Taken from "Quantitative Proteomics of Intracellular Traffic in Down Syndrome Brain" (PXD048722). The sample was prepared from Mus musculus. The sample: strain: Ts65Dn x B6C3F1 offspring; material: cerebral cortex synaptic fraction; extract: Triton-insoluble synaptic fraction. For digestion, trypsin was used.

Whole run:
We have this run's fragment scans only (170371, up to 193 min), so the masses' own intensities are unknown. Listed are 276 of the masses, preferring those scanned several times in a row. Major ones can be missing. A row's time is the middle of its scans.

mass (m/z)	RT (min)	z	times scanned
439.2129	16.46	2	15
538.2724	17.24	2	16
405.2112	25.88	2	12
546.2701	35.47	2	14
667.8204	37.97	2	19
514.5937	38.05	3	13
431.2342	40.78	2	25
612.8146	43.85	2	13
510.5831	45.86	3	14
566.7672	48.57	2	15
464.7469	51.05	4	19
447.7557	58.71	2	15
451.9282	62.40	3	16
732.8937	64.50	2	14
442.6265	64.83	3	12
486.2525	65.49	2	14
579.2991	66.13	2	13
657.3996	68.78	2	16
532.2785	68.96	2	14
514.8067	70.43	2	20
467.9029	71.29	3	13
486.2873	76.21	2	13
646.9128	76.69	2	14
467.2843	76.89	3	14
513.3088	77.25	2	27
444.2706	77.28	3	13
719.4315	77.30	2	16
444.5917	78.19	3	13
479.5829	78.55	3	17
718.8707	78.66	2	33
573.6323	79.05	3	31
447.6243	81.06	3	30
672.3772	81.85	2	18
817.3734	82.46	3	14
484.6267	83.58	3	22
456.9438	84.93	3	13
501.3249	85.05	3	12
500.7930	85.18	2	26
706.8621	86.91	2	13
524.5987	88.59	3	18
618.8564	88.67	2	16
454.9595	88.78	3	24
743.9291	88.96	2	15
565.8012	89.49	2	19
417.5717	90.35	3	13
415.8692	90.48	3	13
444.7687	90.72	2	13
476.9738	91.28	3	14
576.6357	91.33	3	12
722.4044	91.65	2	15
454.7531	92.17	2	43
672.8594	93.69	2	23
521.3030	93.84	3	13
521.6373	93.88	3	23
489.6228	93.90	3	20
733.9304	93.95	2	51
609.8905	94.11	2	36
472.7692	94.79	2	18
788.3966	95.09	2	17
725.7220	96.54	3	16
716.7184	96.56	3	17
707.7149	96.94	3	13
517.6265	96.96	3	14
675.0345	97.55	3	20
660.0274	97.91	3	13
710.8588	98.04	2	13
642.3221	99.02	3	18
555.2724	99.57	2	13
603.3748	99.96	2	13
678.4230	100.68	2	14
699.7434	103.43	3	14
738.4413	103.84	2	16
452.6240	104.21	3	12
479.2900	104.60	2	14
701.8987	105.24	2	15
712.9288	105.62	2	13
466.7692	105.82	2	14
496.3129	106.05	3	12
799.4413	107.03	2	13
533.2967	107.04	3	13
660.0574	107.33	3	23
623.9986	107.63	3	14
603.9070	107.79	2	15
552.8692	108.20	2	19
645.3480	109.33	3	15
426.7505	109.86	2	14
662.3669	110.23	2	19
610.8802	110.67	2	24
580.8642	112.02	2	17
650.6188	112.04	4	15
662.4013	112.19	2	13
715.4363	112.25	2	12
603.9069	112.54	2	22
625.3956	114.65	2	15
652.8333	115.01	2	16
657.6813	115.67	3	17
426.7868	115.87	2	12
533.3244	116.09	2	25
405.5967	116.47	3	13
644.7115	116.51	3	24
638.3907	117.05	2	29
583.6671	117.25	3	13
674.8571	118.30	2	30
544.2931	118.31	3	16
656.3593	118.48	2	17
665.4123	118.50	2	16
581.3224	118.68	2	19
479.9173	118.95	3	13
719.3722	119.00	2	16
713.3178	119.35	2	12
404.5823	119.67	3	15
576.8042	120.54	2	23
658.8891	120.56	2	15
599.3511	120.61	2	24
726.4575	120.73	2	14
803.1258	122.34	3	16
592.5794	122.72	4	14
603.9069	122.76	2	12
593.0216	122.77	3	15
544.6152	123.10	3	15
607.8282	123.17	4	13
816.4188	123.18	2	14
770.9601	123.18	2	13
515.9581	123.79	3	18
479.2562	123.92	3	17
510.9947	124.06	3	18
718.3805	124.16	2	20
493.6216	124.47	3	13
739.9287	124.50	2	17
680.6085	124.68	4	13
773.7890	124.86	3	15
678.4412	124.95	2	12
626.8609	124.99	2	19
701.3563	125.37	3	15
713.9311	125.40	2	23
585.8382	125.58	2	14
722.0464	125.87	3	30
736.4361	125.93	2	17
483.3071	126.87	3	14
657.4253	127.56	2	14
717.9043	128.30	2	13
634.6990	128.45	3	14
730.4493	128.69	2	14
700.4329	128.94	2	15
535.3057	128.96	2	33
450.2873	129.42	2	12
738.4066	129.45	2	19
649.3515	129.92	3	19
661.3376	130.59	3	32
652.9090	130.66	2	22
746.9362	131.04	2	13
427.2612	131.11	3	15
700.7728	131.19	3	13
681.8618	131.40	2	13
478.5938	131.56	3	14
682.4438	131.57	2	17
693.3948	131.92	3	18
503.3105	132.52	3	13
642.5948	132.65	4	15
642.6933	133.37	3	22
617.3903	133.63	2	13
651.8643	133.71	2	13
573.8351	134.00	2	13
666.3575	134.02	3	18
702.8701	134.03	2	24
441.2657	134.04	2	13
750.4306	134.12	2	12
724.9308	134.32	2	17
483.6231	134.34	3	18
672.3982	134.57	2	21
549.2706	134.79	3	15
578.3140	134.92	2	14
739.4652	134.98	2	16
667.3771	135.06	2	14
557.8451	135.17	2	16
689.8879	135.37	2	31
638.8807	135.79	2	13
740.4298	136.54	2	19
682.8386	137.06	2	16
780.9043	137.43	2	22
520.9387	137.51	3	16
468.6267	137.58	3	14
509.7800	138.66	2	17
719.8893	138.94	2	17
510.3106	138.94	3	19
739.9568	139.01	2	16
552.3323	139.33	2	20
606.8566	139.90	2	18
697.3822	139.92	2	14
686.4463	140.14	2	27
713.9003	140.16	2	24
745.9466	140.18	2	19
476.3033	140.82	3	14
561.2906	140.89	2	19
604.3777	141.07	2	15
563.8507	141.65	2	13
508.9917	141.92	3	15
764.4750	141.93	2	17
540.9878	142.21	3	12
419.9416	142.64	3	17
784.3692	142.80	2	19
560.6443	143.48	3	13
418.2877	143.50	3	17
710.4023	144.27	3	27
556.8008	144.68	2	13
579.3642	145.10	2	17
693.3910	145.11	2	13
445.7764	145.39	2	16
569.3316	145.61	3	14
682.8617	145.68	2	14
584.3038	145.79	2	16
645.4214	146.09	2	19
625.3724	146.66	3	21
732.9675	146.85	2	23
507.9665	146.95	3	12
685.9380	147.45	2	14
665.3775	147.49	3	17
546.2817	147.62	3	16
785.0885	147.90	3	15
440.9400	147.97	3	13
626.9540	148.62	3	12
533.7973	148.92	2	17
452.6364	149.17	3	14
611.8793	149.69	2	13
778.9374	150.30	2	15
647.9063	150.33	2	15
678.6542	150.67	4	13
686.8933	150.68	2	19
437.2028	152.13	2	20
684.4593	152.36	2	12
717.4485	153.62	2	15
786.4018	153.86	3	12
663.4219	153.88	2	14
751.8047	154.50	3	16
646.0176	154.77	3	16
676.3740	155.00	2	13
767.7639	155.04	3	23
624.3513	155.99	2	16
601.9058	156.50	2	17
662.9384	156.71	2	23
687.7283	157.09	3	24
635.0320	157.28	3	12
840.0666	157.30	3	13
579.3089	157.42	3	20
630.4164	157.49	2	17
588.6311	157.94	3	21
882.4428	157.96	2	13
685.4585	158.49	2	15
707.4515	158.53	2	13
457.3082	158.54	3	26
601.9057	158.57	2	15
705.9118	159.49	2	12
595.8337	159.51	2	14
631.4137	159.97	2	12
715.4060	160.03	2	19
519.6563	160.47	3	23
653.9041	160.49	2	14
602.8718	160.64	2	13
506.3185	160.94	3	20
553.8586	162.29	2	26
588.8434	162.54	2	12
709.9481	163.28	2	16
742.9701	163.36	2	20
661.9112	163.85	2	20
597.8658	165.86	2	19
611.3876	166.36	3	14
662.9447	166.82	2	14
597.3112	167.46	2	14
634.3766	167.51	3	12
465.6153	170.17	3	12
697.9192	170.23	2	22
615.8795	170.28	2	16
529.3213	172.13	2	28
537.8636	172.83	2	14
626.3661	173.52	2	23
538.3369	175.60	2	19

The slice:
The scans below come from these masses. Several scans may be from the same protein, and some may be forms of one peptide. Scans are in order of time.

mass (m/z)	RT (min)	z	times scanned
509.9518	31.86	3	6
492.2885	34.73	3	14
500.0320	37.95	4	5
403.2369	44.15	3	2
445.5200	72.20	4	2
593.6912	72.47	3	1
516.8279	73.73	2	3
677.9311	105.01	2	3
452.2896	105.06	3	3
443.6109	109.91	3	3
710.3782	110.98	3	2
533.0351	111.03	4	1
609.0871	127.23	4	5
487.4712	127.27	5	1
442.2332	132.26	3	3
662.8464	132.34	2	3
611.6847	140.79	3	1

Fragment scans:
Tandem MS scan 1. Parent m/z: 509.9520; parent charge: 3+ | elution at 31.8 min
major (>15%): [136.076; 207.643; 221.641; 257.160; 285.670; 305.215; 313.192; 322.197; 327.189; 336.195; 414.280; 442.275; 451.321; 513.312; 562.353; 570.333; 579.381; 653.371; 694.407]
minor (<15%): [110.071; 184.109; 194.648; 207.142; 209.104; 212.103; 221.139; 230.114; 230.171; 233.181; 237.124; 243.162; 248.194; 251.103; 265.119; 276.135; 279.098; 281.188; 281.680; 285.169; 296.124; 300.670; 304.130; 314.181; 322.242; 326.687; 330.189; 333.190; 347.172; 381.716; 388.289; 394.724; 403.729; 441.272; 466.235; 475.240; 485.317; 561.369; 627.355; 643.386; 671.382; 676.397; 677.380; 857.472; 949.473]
Best candidate: (tmtpro)-HAGTYDQK(tmtpro) (0.99)
Fragment ions:
* 110.071 = H immonium
* 136.076 = Y immonium
* 212.103 = internal AGT-H2O
* 221.641 = b1²⁺
* 230.114 = internal AGT
* 237.124 = internal TY-CO
* 251.103 = internal YD-CO
* 257.160 = b2²⁺
* 265.119 = internal TY
* 279.098 = internal YD
* 281.680 = y2-NH3²⁺
* 285.670 = b3²⁺
* 305.215 = tag ion
* 327.189 = b4-H2O²⁺
* 336.195 = b4²⁺
* 414.280 = a1
* 442.275 = b1
* 451.321 = y1
* 466.235 = b6-H2O²⁺
* 475.240 = b6²⁺
* 485.317 = a2
* 513.312 = b2
* 561.369 = y2-H2O
* 562.353 = y2-NH3
* 570.333 = b3
* 579.381 = y2
* 643.386 = a4
* 653.371 = b4-H2O
* 671.382 = b4
* 676.397 = y3-H2O
* 677.380 = y3-NH3
* 694.407 = y3
* 857.472 = y4
* 949.473 = b6

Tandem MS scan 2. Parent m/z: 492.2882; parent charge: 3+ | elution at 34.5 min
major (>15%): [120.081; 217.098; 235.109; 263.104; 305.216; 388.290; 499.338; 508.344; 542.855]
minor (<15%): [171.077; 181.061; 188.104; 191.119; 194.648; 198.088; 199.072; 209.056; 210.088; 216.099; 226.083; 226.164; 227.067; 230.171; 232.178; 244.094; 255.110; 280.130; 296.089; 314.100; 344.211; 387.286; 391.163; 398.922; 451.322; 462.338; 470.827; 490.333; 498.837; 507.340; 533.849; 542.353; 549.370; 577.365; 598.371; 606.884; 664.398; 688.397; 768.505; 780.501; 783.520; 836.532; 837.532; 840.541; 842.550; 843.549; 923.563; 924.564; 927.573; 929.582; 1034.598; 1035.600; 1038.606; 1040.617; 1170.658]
Best candidate: FDQSGK(tmtpro)GK(tmtpro) (0.99)
Fragment ions:
* 120.081 = F immonium
* 188.104 = internal QS-CO
* 198.088 = internal QS-H2O
* 216.099 = internal QS
* 226.164 = y1²⁺
* 235.109 = a2
* 244.094 = internal DQ
* 263.104 = b2
* 305.216 = tag ion
* 391.163 = b3
* 451.322 = y1
* 470.827 = y3²⁺
* 490.333 = y2-H2O
* 499.338 = y4²⁺
* 508.344 = y2
* 533.849 = y5-H2O²⁺
* 542.855 = y5²⁺
* 577.365 = internal SGK(tmtpro)
* 598.371 = y6-NH3²⁺
* 606.884 = y6²⁺
* 664.398 = y7²⁺

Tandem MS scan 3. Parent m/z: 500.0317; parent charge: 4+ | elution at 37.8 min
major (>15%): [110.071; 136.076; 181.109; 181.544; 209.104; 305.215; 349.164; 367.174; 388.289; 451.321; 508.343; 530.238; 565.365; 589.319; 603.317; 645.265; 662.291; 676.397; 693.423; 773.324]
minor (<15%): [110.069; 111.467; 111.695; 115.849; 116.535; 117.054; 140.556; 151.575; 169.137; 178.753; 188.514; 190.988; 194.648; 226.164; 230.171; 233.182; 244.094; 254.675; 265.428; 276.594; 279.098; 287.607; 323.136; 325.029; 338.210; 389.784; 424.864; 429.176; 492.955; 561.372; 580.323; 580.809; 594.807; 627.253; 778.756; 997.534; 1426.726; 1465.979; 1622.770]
Best candidate: HAGTYDQK(tmtpro)VQGGK(tmtpro) (0.99)
Fragment ions:
* 110.071 = H immonium
* 136.076 = Y immonium
* 181.109 = a2
* 209.104 = b2
* 226.164 = y1²⁺
* 244.094 = internal DQ
* 254.675 = y2²⁺
* 279.098 = internal YD
* 305.215 = tag ion
* 323.136 = b6²⁺
* 349.164 = b4-H2O
* 367.174 = b4
* 451.321 = y1
* 508.343 = y2
* 530.238 = b5
* 561.372 = internal QK(tmtpro)
* 565.365 = y3
* 594.807 = b8-NH3²⁺
* 603.317 = b8²⁺
* 627.253 = b6-H2O
* 645.265 = b6
* 676.397 = y4-NH3
* 693.423 = y4
* 773.324 = b7

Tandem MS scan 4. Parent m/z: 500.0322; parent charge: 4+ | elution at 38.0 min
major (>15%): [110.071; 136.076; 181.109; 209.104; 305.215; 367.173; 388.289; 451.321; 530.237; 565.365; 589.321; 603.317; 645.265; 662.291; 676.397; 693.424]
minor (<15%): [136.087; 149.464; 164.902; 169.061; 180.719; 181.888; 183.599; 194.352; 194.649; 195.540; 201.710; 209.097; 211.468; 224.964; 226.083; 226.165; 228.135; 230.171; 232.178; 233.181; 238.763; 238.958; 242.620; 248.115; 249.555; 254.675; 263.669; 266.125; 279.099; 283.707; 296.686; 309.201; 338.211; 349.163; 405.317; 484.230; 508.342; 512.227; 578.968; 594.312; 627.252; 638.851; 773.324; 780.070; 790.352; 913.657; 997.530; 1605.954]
Same precursor as scan 3 and at about the same time. Recurring here: that scan's b7, b8²⁺, y1, y1²⁺, y2, y2²⁺, y3 and y4.
Best candidate: HAGTYDQK(tmtpro)VQGGK(tmtpro) (0.99)
Fragment ions:
* 110.071 = H immonium
* 136.076 = Y immonium
* 181.109 = a2
* 209.104 = b2
* 226.165 = y1²⁺
* 228.135 = internal VQ
* 248.115 = b3-H2O
* 254.675 = y2²⁺
* 266.125 = b3
* 279.099 = internal YD
* 305.215 = tag ion
* 349.163 = b4-H2O
* 367.173 = b4
* 451.321 = y1
* 508.342 = y2
* 512.227 = b5-H2O
* 530.237 = b5
* 565.365 = y3
* 594.312 = b8-H2O²⁺
* 603.317 = b8²⁺
* 627.252 = b6-H2O
* 645.265 = b6
* 676.397 = y4-NH3
* 693.424 = y4
* 773.324 = b7

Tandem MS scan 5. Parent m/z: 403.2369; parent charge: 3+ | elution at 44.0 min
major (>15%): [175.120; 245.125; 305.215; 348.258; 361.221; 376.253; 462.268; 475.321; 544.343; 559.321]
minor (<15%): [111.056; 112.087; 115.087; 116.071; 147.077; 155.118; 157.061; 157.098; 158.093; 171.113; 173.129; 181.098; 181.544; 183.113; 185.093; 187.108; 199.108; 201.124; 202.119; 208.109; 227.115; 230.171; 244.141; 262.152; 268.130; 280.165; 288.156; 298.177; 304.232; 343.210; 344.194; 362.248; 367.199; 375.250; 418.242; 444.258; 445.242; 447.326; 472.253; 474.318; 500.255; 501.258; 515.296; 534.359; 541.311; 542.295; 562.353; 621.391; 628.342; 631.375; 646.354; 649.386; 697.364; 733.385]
Best candidate: (tmtpro)-AVSSPTVSR (0.99)
Fragment ions:
* 112.087 = R-NH3 immonium
* 157.098 = internal SP-CO
* 158.093 = y1-NH3
* 171.113 = internal PT-CO
* 173.129 = internal TV-CO
* 175.120 = y1
* 181.098 = internal PT-H2O
* 183.113 = internal TV-H2O
* 185.093 = internal SP
* 187.108 = internal VS
* 199.108 = internal PT
* 201.124 = internal TV
* 244.141 = y2-H2O
* 245.125 = y2-NH3
* 262.152 = y2
* 280.165 = y5²⁺
* 288.156 = internal TVS
* 298.177 = internal PTV
* 305.215 = tag ion
* 343.210 = y3-H2O
* 344.194 = y3-NH3
* 348.258 = a1
* 361.221 = y3
* 367.199 = y7²⁺
* 376.253 = b1
* 444.258 = y4-H2O
* 445.242 = y4-NH3
* 447.326 = a2
* 462.268 = y4
* 475.321 = b2
* 534.359 = a3
* 541.311 = y5-H2O
* 542.295 = y5-NH3
* 544.343 = b3-H2O
* 559.321 = y5
* 562.353 = b3
* 621.391 = a4
* 628.342 = y6-H2O
* 631.375 = b4-H2O
* 646.354 = y6
* 649.386 = b4
* 733.385 = y7

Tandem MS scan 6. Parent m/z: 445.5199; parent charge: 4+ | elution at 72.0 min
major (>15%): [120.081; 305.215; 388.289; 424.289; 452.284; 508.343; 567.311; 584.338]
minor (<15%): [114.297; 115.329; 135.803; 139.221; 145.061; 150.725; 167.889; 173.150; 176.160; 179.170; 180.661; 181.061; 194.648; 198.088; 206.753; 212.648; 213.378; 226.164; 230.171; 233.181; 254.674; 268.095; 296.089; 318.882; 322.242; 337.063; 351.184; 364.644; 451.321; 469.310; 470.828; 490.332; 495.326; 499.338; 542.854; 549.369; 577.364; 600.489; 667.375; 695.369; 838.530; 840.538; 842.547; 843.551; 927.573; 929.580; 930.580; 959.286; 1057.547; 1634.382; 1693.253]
Against scan 2, the neutral mass is about 304.21 Da heavier. Recurring here: scan 2's y1, y1²⁺, y2, y3²⁺, y4²⁺ and y5²⁺. Moved by the same mass: that scan's b2 to 567.311, b3 to 695.369.
Best candidate: (tmtpro)-FDQSGK(tmtpro)GK(tmtpro) (0.99)
Fragment ions:
* 120.081 = F immonium
* 145.061 = internal SG
* 226.164 = y1²⁺
* 254.674 = y2²⁺
* 305.215 = tag ion
* 424.289 = a1
* 451.321 = y1
* 452.284 = b1
* 470.828 = y3²⁺
* 490.332 = y2-H2O
* 499.338 = y4²⁺
* 508.343 = y2
* 542.854 = y5²⁺
* 567.311 = b2
* 577.364 = internal SGK(tmtpro)
* 667.375 = a3
* 695.369 = b3

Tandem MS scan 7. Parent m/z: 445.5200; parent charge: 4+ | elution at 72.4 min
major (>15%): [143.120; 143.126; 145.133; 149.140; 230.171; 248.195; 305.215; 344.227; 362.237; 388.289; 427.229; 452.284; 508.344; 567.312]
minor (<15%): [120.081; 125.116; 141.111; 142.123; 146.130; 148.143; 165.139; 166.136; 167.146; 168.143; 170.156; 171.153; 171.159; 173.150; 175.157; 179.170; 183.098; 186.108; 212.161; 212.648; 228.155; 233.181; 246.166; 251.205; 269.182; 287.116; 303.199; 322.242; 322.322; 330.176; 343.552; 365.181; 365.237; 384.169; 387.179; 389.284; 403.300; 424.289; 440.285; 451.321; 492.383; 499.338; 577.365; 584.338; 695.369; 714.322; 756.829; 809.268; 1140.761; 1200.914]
Same precursor as scan 6 and at about the same time. Recurring here: that scan's b1, b2, b3, y1, y2 and y4²⁺.
Best candidate: (tmtpro)-FDQSGK(tmtpro)GK(tmtpro) (0.99)
Fragment ions:
* 120.081 = F immonium
* 305.215 = tag ion
* 362.237 = y5³⁺
* 424.289 = a1
* 451.321 = y1
* 452.284 = b1
* 499.338 = y4²⁺
* 508.344 = y2
* 567.312 = b2
* 695.369 = b3

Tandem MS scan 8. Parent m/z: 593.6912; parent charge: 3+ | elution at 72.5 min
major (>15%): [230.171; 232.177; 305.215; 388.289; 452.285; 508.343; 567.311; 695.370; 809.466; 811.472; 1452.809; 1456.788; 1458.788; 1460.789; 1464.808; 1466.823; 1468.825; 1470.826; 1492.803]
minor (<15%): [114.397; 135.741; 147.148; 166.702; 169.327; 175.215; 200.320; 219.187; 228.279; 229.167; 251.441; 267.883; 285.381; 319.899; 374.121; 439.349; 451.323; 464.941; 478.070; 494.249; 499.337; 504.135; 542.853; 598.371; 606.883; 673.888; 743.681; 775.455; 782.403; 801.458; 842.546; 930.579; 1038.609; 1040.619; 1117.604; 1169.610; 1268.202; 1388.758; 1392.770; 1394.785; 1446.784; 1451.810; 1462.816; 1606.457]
Same neutral mass as scan 7, in a different charge state and at about the same time. Recurring here: scan 7's b1, b2, b3, y1, y2 and y4²⁺.
Best candidate: (tmtpro)-FDQSGK(tmtpro)GK(tmtpro) (0.99)
Fragment ions:
* 305.215 = tag ion
* 451.323 = y1
* 452.285 = b1
* 499.337 = y4²⁺
* 508.343 = y2
* 542.853 = y5²⁺
* 567.311 = b2
* 598.371 = y6-NH3²⁺
* 606.883 = y6²⁺
* 695.370 = b3
* 782.403 = b4

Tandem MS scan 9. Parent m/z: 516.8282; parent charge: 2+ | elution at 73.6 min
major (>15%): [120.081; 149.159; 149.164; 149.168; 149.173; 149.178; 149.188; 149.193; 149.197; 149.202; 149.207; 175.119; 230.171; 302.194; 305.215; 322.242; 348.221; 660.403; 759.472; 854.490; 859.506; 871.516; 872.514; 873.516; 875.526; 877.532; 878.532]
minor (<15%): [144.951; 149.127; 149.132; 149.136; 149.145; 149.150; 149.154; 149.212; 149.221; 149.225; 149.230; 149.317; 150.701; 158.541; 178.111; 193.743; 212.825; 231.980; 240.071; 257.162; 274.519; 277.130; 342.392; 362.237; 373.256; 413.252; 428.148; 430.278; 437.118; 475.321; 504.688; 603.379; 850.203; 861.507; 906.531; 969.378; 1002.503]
Best candidate: (tmtpro)-GLQGVVR (0.80); else (tmtpro)-GIQGVVR (0.15)
The I/L forms fit the peaks equally well.
Fragment ions under the best match:
* 175.119 = y1
* 257.162 = y2-NH3
* 305.215 = tag ion
* 362.237 = b1
* 373.256 = y3
* 413.252 = y4-NH3
* 430.278 = y4
* 475.321 = b2
* 603.379 = b3
* 660.403 = b4
* 759.472 = b5

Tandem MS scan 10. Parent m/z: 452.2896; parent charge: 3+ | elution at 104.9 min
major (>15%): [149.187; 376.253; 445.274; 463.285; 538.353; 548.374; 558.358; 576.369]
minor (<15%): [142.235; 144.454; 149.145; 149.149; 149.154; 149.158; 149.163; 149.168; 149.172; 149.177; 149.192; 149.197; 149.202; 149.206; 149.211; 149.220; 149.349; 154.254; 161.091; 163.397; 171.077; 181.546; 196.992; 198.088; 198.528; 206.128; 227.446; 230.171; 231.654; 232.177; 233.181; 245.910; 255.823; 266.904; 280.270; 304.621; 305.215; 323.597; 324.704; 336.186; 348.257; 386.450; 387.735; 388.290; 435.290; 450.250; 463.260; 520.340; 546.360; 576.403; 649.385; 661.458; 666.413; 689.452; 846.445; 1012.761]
Best candidate: (tmtpro)-ASLLQSK(tmtpro) (0.90)
Fragment ions:
* 305.215 = tag ion
* 324.704 = y3-H2O²⁺
* 348.257 = a1
* 376.253 = b1
* 435.290 = a2
* 445.274 = b2-H2O
* 463.285 = b2
* 520.340 = y2-H2O
* 538.353 = y2
* 548.374 = a3
* 558.358 = b3-H2O
* 576.369 = b3
* 649.385 = y3-NH3
* 661.458 = a4
* 666.413 = y3
* 689.452 = b4

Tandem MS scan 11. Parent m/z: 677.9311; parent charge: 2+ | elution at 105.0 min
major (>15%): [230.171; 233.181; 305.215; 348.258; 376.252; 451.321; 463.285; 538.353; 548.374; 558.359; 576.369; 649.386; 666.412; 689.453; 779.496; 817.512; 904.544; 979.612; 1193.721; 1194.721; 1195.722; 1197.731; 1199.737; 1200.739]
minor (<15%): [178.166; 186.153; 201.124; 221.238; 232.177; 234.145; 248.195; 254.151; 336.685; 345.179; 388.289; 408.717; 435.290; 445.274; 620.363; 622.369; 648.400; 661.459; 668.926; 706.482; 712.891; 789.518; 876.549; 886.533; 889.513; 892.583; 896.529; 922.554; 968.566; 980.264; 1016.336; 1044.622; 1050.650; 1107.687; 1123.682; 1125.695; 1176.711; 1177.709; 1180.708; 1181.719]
The same neutral mass as scan 10, at another charge and at about the same time. Shared peaks include that scan's b1, b2, b3, b4, y2 and y3.
Best candidate: (tmtpro)-ASLLQSK(tmtpro) (0.99)
Fragment ions:
* 201.124 = internal SL
* 305.215 = tag ion
* 348.258 = a1
* 376.252 = b1
* 435.290 = a2
* 445.274 = b2-H2O
* 451.321 = y1
* 463.285 = b2
* 538.353 = y2
* 548.374 = a3
* 558.359 = b3-H2O
* 576.369 = b3
* 648.400 = y3-H2O
* 649.386 = y3-NH3
* 661.459 = a4
* 666.412 = y3
* 668.926 = prec-H2O²⁺
* 689.453 = b4
* 779.496 = y4
* 789.518 = a5
* 817.512 = b5
* 876.549 = a6
* 886.533 = b6-H2O
* 892.583 = y5
* 904.544 = b6
* 979.612 = y6

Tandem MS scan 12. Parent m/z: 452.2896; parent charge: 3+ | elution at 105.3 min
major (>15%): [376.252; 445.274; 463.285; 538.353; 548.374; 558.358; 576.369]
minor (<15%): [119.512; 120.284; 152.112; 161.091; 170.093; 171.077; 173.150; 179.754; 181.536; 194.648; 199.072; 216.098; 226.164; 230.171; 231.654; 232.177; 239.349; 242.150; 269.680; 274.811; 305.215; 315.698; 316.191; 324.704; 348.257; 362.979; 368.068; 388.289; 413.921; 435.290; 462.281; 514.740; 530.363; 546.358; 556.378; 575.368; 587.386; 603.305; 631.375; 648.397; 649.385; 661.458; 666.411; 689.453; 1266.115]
The same precursor as scan 10 and at about the same time. The peaks in common include that scan's b1, b2, b3, b4, y2 and y3.
Best candidate: (tmtpro)-ASLLQSK(tmtpro) (0.98)
Fragment ions:
* 216.098 = internal QS
* 226.164 = y1²⁺
* 242.150 = internal LQ
* 269.680 = y2²⁺
* 305.215 = tag ion
* 324.704 = y3-H2O²⁺
* 348.257 = a1
* 376.252 = b1
* 435.290 = a2
* 445.274 = b2-H2O
* 463.285 = b2
* 538.353 = y2
* 548.374 = a3
* 558.358 = b3-H2O
* 576.369 = b3
* 648.397 = y3-H2O
* 649.385 = y3-NH3
* 661.458 = a4
* 666.411 = y3
* 689.453 = b4

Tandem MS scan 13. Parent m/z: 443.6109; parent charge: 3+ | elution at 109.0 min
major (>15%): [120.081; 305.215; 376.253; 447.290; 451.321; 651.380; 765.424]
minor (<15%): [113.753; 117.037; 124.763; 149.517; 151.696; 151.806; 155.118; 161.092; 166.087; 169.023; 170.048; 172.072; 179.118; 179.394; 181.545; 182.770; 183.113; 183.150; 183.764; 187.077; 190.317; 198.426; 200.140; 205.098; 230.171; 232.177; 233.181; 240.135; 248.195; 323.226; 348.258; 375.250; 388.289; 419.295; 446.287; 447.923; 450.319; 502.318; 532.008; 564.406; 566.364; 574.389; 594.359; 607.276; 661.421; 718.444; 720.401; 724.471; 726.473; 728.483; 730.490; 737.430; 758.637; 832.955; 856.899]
Best candidate: (tmtpro)-AAFGNIK(tmtpro) (0.98)
Fragment ions:
* 120.081 = F immonium
* 172.072 = internal GN
* 205.098 = internal FG
* 305.215 = tag ion
* 348.258 = a1
* 376.253 = b1
* 419.295 = a2
* 447.290 = b2
* 451.321 = y1
* 564.406 = y2
* 566.364 = a3
* 594.359 = b3
* 651.380 = b4
* 661.421 = y3-NH3
* 718.444 = y4-NH3
* 737.430 = a5
* 765.424 = b5

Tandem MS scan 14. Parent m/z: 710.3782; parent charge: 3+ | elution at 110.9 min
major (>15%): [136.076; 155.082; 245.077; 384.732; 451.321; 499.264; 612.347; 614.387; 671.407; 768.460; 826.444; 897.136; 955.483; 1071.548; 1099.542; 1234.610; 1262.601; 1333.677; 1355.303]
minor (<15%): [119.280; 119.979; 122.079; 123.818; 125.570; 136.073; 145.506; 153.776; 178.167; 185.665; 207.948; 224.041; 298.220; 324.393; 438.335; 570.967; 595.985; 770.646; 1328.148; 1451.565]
Best candidate: AGRVDLVDESGYVPGYK(tmtpro) (0.99)
Fragment ions:
* 136.076 = Y immonium
* 155.082 = internal PG
* 245.077 = internal DE
* 384.732 = y4²⁺
* 451.321 = y1
* 499.264 = b5
* 612.347 = b6
* 614.387 = y2
* 671.407 = y3
* 768.460 = y4
* 826.444 = b8
* 955.483 = b9
* 1071.548 = a11
* 1099.542 = b11
* 1234.610 = a12
* 1262.601 = b12

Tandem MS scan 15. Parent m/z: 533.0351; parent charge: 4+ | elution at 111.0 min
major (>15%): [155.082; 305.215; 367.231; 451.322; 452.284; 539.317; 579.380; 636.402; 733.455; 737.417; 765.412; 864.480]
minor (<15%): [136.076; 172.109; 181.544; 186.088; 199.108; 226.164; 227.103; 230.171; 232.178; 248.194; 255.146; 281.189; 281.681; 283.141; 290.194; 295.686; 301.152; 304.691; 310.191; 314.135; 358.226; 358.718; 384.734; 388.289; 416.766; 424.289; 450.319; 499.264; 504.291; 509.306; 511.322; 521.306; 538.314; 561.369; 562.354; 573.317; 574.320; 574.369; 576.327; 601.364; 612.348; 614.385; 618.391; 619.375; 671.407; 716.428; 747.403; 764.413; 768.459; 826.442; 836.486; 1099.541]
Same neutral mass as scan 14, in a different charge state and at about the same time. Shared peaks include that scan's b6, b8, b11, y1, y2, y3, y4 and y4²⁺.
Best candidate: AGRVDLVDESGYVPGYK(tmtpro) (0.90)
Fragment ions:
* 136.076 = Y immonium
* 226.164 = y1²⁺
* 305.215 = tag ion
* 384.734 = y4²⁺
* 451.322 = y1
* 499.264 = b5
* 612.348 = b6
* 614.385 = y2
* 671.407 = y3
* 768.459 = y4
* 826.442 = b8
* 1099.541 = b11

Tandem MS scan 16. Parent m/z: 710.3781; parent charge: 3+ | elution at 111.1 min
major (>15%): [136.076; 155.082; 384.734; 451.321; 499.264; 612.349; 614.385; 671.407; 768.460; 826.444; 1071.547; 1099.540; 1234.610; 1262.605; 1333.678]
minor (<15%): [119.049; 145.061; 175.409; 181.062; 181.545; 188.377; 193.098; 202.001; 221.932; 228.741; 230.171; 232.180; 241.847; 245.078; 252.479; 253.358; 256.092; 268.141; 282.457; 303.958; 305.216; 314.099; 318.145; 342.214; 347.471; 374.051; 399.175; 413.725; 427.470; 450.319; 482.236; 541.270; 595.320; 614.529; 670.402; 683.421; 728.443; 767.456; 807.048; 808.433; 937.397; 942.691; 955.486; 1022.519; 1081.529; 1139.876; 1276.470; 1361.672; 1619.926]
The same precursor as scan 14 and at about the same time. Shared peaks include scan 14's b9, b11, b12, y1, y2, y3, y4 and y4²⁺.
Best candidate: AGRVDLVDESGYVPGYK(tmtpro) (0.99)
Fragment ions:
* 136.076 = Y immonium
* 145.061 = internal SG
* 155.082 = internal PG
* 245.078 = internal DE
* 268.141 = b3-NH3
* 305.216 = tag ion
* 318.145 = internal PGY
* 384.734 = y4²⁺
* 413.725 = b8²⁺
* 451.321 = y1
* 482.236 = b5-NH3
* 499.264 = b5
* 541.270 = b11-H2O²⁺
* 595.320 = b6-NH3
* 612.349 = b6
* 614.385 = y2
* 671.407 = y3
* 768.460 = y4
* 808.433 = b8-H2O
* 826.444 = b8
* 955.486 = b9
* 1071.547 = a11
* 1081.529 = b11-H2O
* 1099.540 = b11
* 1234.610 = a12
* 1262.605 = b12
* 1333.678 = a13
* 1361.672 = b13

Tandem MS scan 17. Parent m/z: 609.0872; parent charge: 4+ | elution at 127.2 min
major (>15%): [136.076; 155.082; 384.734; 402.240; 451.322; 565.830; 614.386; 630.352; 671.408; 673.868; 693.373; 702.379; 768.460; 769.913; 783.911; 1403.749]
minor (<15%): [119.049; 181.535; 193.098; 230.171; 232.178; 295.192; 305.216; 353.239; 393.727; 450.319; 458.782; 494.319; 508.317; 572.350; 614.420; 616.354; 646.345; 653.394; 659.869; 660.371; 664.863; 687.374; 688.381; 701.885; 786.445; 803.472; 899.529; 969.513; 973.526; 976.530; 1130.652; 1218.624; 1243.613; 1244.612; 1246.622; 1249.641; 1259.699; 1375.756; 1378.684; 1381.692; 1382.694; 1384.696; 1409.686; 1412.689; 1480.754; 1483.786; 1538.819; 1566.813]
Relative to scan 14, the neutral mass is about 304.21 Da heavier. Shared peaks include that scan's y1, y2, y3, y4 and y4²⁺. Moved by the same mass: that scan's b5 to 803.472, b8 to 1130.652, b9 to 1259.699, b11 to 1403.749, b12 to 1566.813.
Best candidate: (tmtpro)-AGRVDLVDESGYVPGYK(tmtpro) (0.99)
Fragment ions:
* 136.076 = Y immonium
* 155.082 = internal PG
* 295.192 = b3²⁺
* 305.216 = tag ion
* 384.734 = y4²⁺
* 393.727 = b5-NH3²⁺
* 402.240 = b5²⁺
* 451.322 = y1
* 458.782 = b6²⁺
* 508.317 = b7²⁺
* 565.830 = b8²⁺
* 572.350 = b3-NH3
* 614.386 = y2
* 630.352 = b9²⁺
* 653.394 = y3-H2O
* 664.863 = b10-H2O²⁺
* 671.408 = y3
* 673.868 = b10²⁺
* 693.373 = b11-H2O²⁺
* 702.379 = b11²⁺
* 768.460 = y4
* 783.911 = b12²⁺
* 786.445 = b5-NH3
* 803.472 = b5
* 899.529 = b6-NH3
* 1130.652 = b8
* 1259.699 = b9
* 1375.756 = a11
* 1403.749 = b11
* 1538.819 = a12
* 1566.813 = b12

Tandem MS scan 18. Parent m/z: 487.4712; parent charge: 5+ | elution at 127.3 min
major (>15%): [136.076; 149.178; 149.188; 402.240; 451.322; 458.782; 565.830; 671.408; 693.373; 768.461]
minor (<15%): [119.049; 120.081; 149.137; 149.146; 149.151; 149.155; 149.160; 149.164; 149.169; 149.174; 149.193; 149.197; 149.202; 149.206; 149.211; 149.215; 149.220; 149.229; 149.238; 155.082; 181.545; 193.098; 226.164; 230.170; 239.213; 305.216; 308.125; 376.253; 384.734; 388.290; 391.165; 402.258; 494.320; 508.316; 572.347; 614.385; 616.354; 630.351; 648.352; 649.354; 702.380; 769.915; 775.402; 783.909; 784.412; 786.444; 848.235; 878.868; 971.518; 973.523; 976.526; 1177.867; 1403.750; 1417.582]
The same neutral mass as scan 17, in a different charge state and at about the same time. The peaks in common include that scan's b11, b11²⁺, b12²⁺, y1, y2, y3, y4 and y4²⁺.
Best candidate: (tmtpro)-AGRVDLVDESGYVPGYK(tmtpro) (0.99)
Fragment ions:
* 136.076 = Y immonium
* 155.082 = internal PG
* 226.164 = y1²⁺
* 305.216 = tag ion
* 308.125 = internal SGY
* 376.253 = b1
* 384.734 = y4²⁺
* 402.240 = b5²⁺
* 451.322 = y1
* 458.782 = b6²⁺
* 508.316 = b7²⁺
* 565.830 = b8²⁺
* 572.347 = b3-NH3
* 614.385 = y2
* 630.351 = b9²⁺
* 671.408 = y3
* 693.373 = b11-H2O²⁺
* 702.380 = b11²⁺
* 768.461 = y4
* 775.402 = b12-NH3²⁺
* 783.909 = b12²⁺
* 786.444 = b5-NH3
* 1403.750 = b11

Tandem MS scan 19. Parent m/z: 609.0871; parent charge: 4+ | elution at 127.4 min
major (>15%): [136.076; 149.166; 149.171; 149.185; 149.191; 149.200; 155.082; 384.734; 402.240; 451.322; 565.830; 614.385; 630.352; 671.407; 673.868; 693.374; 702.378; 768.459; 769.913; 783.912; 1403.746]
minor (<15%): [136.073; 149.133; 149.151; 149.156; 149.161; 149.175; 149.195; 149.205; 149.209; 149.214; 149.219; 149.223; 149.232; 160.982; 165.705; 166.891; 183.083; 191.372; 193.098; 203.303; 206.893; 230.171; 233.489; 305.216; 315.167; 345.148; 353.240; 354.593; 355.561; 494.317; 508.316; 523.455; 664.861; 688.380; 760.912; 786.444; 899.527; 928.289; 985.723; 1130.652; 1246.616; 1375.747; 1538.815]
The same neutral mass as scan 18, in a different charge state and at about the same time. Shared peaks include scan 18's b11, b11²⁺, b12²⁺, y1, y2, y3, y4 and y4²⁺.
Best candidate: (tmtpro)-AGRVDLVDESGYVPGYK(tmtpro) (0.99)
Fragment ions:
* 136.076 = Y immonium
* 155.082 = internal PG
* 305.216 = tag ion
* 384.734 = y4²⁺
* 402.240 = b5²⁺
* 451.322 = y1
* 508.316 = b7²⁺
* 565.830 = b8²⁺
* 614.385 = y2
* 630.352 = b9²⁺
* 664.861 = b10-H2O²⁺
* 671.407 = y3
* 673.868 = b10²⁺
* 693.374 = b11-H2O²⁺
* 702.378 = b11²⁺
* 768.459 = y4
* 783.912 = b12²⁺
* 786.444 = b5-NH3
* 899.527 = b6-NH3
* 1130.652 = b8
* 1375.747 = a11
* 1403.746 = b11

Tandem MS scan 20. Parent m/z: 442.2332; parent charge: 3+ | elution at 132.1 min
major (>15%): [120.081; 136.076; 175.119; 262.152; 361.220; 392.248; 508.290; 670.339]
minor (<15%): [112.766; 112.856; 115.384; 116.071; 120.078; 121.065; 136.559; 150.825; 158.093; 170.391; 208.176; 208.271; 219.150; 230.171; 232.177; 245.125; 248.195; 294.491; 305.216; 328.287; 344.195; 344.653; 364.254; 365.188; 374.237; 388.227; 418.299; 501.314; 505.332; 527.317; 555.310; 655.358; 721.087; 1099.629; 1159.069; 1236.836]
Best candidate: (tmtpro)-SYDFFVSR (0.99)
Fragment ions:
* 120.081 = F immonium
* 136.076 = Y immonium
* 158.093 = y1-NH3
* 175.119 = y1
* 245.125 = y2-NH3
* 262.152 = y2
* 305.216 = tag ion
* 344.195 = y3-NH3
* 361.220 = y3
* 364.254 = a1
* 392.248 = b1
* 508.290 = y4
* 527.317 = a2
* 555.310 = b2
* 655.358 = y5
* 670.339 = b3

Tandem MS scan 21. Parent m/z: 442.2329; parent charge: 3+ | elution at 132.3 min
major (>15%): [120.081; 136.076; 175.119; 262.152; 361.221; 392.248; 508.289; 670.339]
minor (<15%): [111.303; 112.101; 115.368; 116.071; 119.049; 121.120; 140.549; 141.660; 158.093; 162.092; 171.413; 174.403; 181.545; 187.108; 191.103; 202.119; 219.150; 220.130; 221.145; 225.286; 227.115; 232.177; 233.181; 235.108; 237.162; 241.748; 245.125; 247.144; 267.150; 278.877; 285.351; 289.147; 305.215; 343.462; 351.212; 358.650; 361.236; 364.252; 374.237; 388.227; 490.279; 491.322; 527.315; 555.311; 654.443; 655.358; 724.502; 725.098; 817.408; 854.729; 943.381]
The same precursor as scan 20 and at about the same time. Shared peaks include scan 20's b1, b2, b3, y1, y2, y3, y4 and y5.
Best candidate: (tmtpro)-SYDFFVSR (0.99)
Fragment ions:
* 120.081 = F immonium
* 136.076 = Y immonium
* 158.093 = y1-NH3
* 175.119 = y1
* 187.108 = internal VS
* 219.150 = internal FV-CO
* 245.125 = y2-NH3
* 247.144 = internal FV
* 262.152 = y2
* 305.215 = tag ion
* 361.221 = y3
* 364.252 = a1
* 392.248 = b1
* 490.279 = y4-H2O
* 508.289 = y4
* 527.315 = a2
* 555.311 = b2
* 655.358 = y5
* 670.339 = b3
* 817.408 = b4

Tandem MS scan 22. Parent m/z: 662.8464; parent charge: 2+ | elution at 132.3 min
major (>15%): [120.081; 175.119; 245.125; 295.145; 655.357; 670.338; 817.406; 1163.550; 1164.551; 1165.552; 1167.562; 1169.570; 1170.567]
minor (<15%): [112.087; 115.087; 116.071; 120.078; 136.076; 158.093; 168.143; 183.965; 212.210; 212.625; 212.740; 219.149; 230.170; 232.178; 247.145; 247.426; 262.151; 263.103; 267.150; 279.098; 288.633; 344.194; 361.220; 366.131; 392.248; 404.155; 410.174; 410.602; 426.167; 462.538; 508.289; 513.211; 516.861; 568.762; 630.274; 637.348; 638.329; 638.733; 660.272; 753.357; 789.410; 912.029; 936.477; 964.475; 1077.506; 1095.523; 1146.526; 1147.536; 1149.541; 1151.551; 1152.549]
The same neutral mass as scan 20, at another charge and at about the same time. Shared peaks include scan 20's b1, b3, y1, y2, y3, y4 and y5.
Best candidate: (tmtpro)-SYDFFVSR (0.99)
Fragment ions:
* 112.087 = R-NH3 immonium
* 120.081 = F immonium
* 136.076 = Y immonium
* 158.093 = y1-NH3
* 175.119 = y1
* 219.149 = internal FV-CO
* 245.125 = y2-NH3
* 247.145 = internal FV
* 262.151 = y2
* 263.103 = internal DF
* 267.150 = internal FF-CO
* 279.098 = internal YD
* 295.145 = internal FF
* 344.194 = y3-NH3
* 361.220 = y3
* 392.248 = b1
* 410.174 = internal DFF
* 426.167 = internal YDF
* 508.289 = y4
* 637.348 = y5-H2O
* 638.329 = y5-NH3
* 655.357 = y5
* 670.338 = b3
* 753.357 = y6-NH3
* 789.410 = a4
* 817.406 = b4
* 936.477 = a5
* 964.475 = b5

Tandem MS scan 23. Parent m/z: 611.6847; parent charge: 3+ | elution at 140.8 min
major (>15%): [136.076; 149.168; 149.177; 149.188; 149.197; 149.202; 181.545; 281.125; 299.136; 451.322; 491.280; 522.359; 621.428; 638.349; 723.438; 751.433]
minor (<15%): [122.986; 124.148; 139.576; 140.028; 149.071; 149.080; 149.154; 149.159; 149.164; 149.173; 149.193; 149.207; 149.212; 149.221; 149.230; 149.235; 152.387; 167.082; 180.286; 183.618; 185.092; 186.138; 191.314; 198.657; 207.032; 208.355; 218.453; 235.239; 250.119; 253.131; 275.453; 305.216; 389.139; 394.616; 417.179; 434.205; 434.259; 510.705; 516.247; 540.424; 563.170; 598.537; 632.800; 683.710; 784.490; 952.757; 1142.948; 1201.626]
Best candidate: (tmtpro)-EGFIPSNYVAK(tmtpro) (0.99)
Fragment ions:
* 136.076 = Y immonium
* 167.082 = internal PS-H2O
* 185.092 = internal PS
* 281.125 = internal PSN-H2O
* 299.136 = internal PSN
* 305.216 = tag ion
* 434.259 = b1
* 451.322 = y1
* 491.280 = b2
* 522.359 = y2
* 621.428 = y3
* 638.349 = b3
* 723.438 = a4
* 751.433 = b4
* 784.490 = y4

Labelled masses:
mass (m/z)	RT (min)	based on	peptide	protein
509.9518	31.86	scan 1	(tmtpro)-HAGTYDQK(tmtpro)	Tppp
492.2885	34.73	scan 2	FDQSGK(tmtpro)GK(tmtpro)	Tppp
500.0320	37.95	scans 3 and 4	HAGTYDQK(tmtpro)VQGGK(tmtpro)	Tppp
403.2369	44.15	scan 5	(tmtpro)-AVSSPTVSR	Tppp
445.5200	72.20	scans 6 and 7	(tmtpro)-FDQSGK(tmtpro)GK(tmtpro)	Tppp
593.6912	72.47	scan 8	(tmtpro)-FDQSGK(tmtpro)GK(tmtpro)	Tppp
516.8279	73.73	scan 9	(tmtpro)-GLQGVVR (I or L uncertain)	Efr3b (or a close relative)
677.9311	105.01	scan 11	(tmtpro)-ASLLQSK(tmtpro)	Efr3b
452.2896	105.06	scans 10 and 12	(tmtpro)-ASLLQSK(tmtpro)	Efr3b
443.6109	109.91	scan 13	(tmtpro)-AAFGNIK(tmtpro)	Efr3b
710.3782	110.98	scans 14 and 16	AGRVDLVDESGYVPGYK(tmtpro)	Tppp
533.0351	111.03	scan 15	AGRVDLVDESGYVPGYK(tmtpro)	Tppp
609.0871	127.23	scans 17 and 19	(tmtpro)-AGRVDLVDESGYVPGYK(tmtpro)	Tppp
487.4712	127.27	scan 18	(tmtpro)-AGRVDLVDESGYVPGYK(tmtpro)	Tppp
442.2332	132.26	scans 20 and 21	(tmtpro)-SYDFFVSR	Efr3b
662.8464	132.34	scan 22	(tmtpro)-SYDFFVSR	Efr3b
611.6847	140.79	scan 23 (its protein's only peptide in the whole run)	(tmtpro)-EGFIPSNYVAK(tmtpro)	Lyn (rests on one peptide)

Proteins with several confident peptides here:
- Scans 1, 2, 3, 4, 5, 6, 7, 8, 14, 15, 16, 17, 18 and 19: 5 peptides of Tubulin polymerization-promoting protein (Tppp, Q7TQD2). These scans cover residues 156-164, 179-186 and 189-218 of its 218 residues.
- Scans 9, 10, 11, 12, 13, 20, 21 and 22: 4 peptides of Protein EFR3 homolog B (Efr3b, Q6ZQ18). These scans cover residues 138-145, 170-176, 243-249 and 767-773 of its 817 residues. 1 of the peptides could also come from a close relative.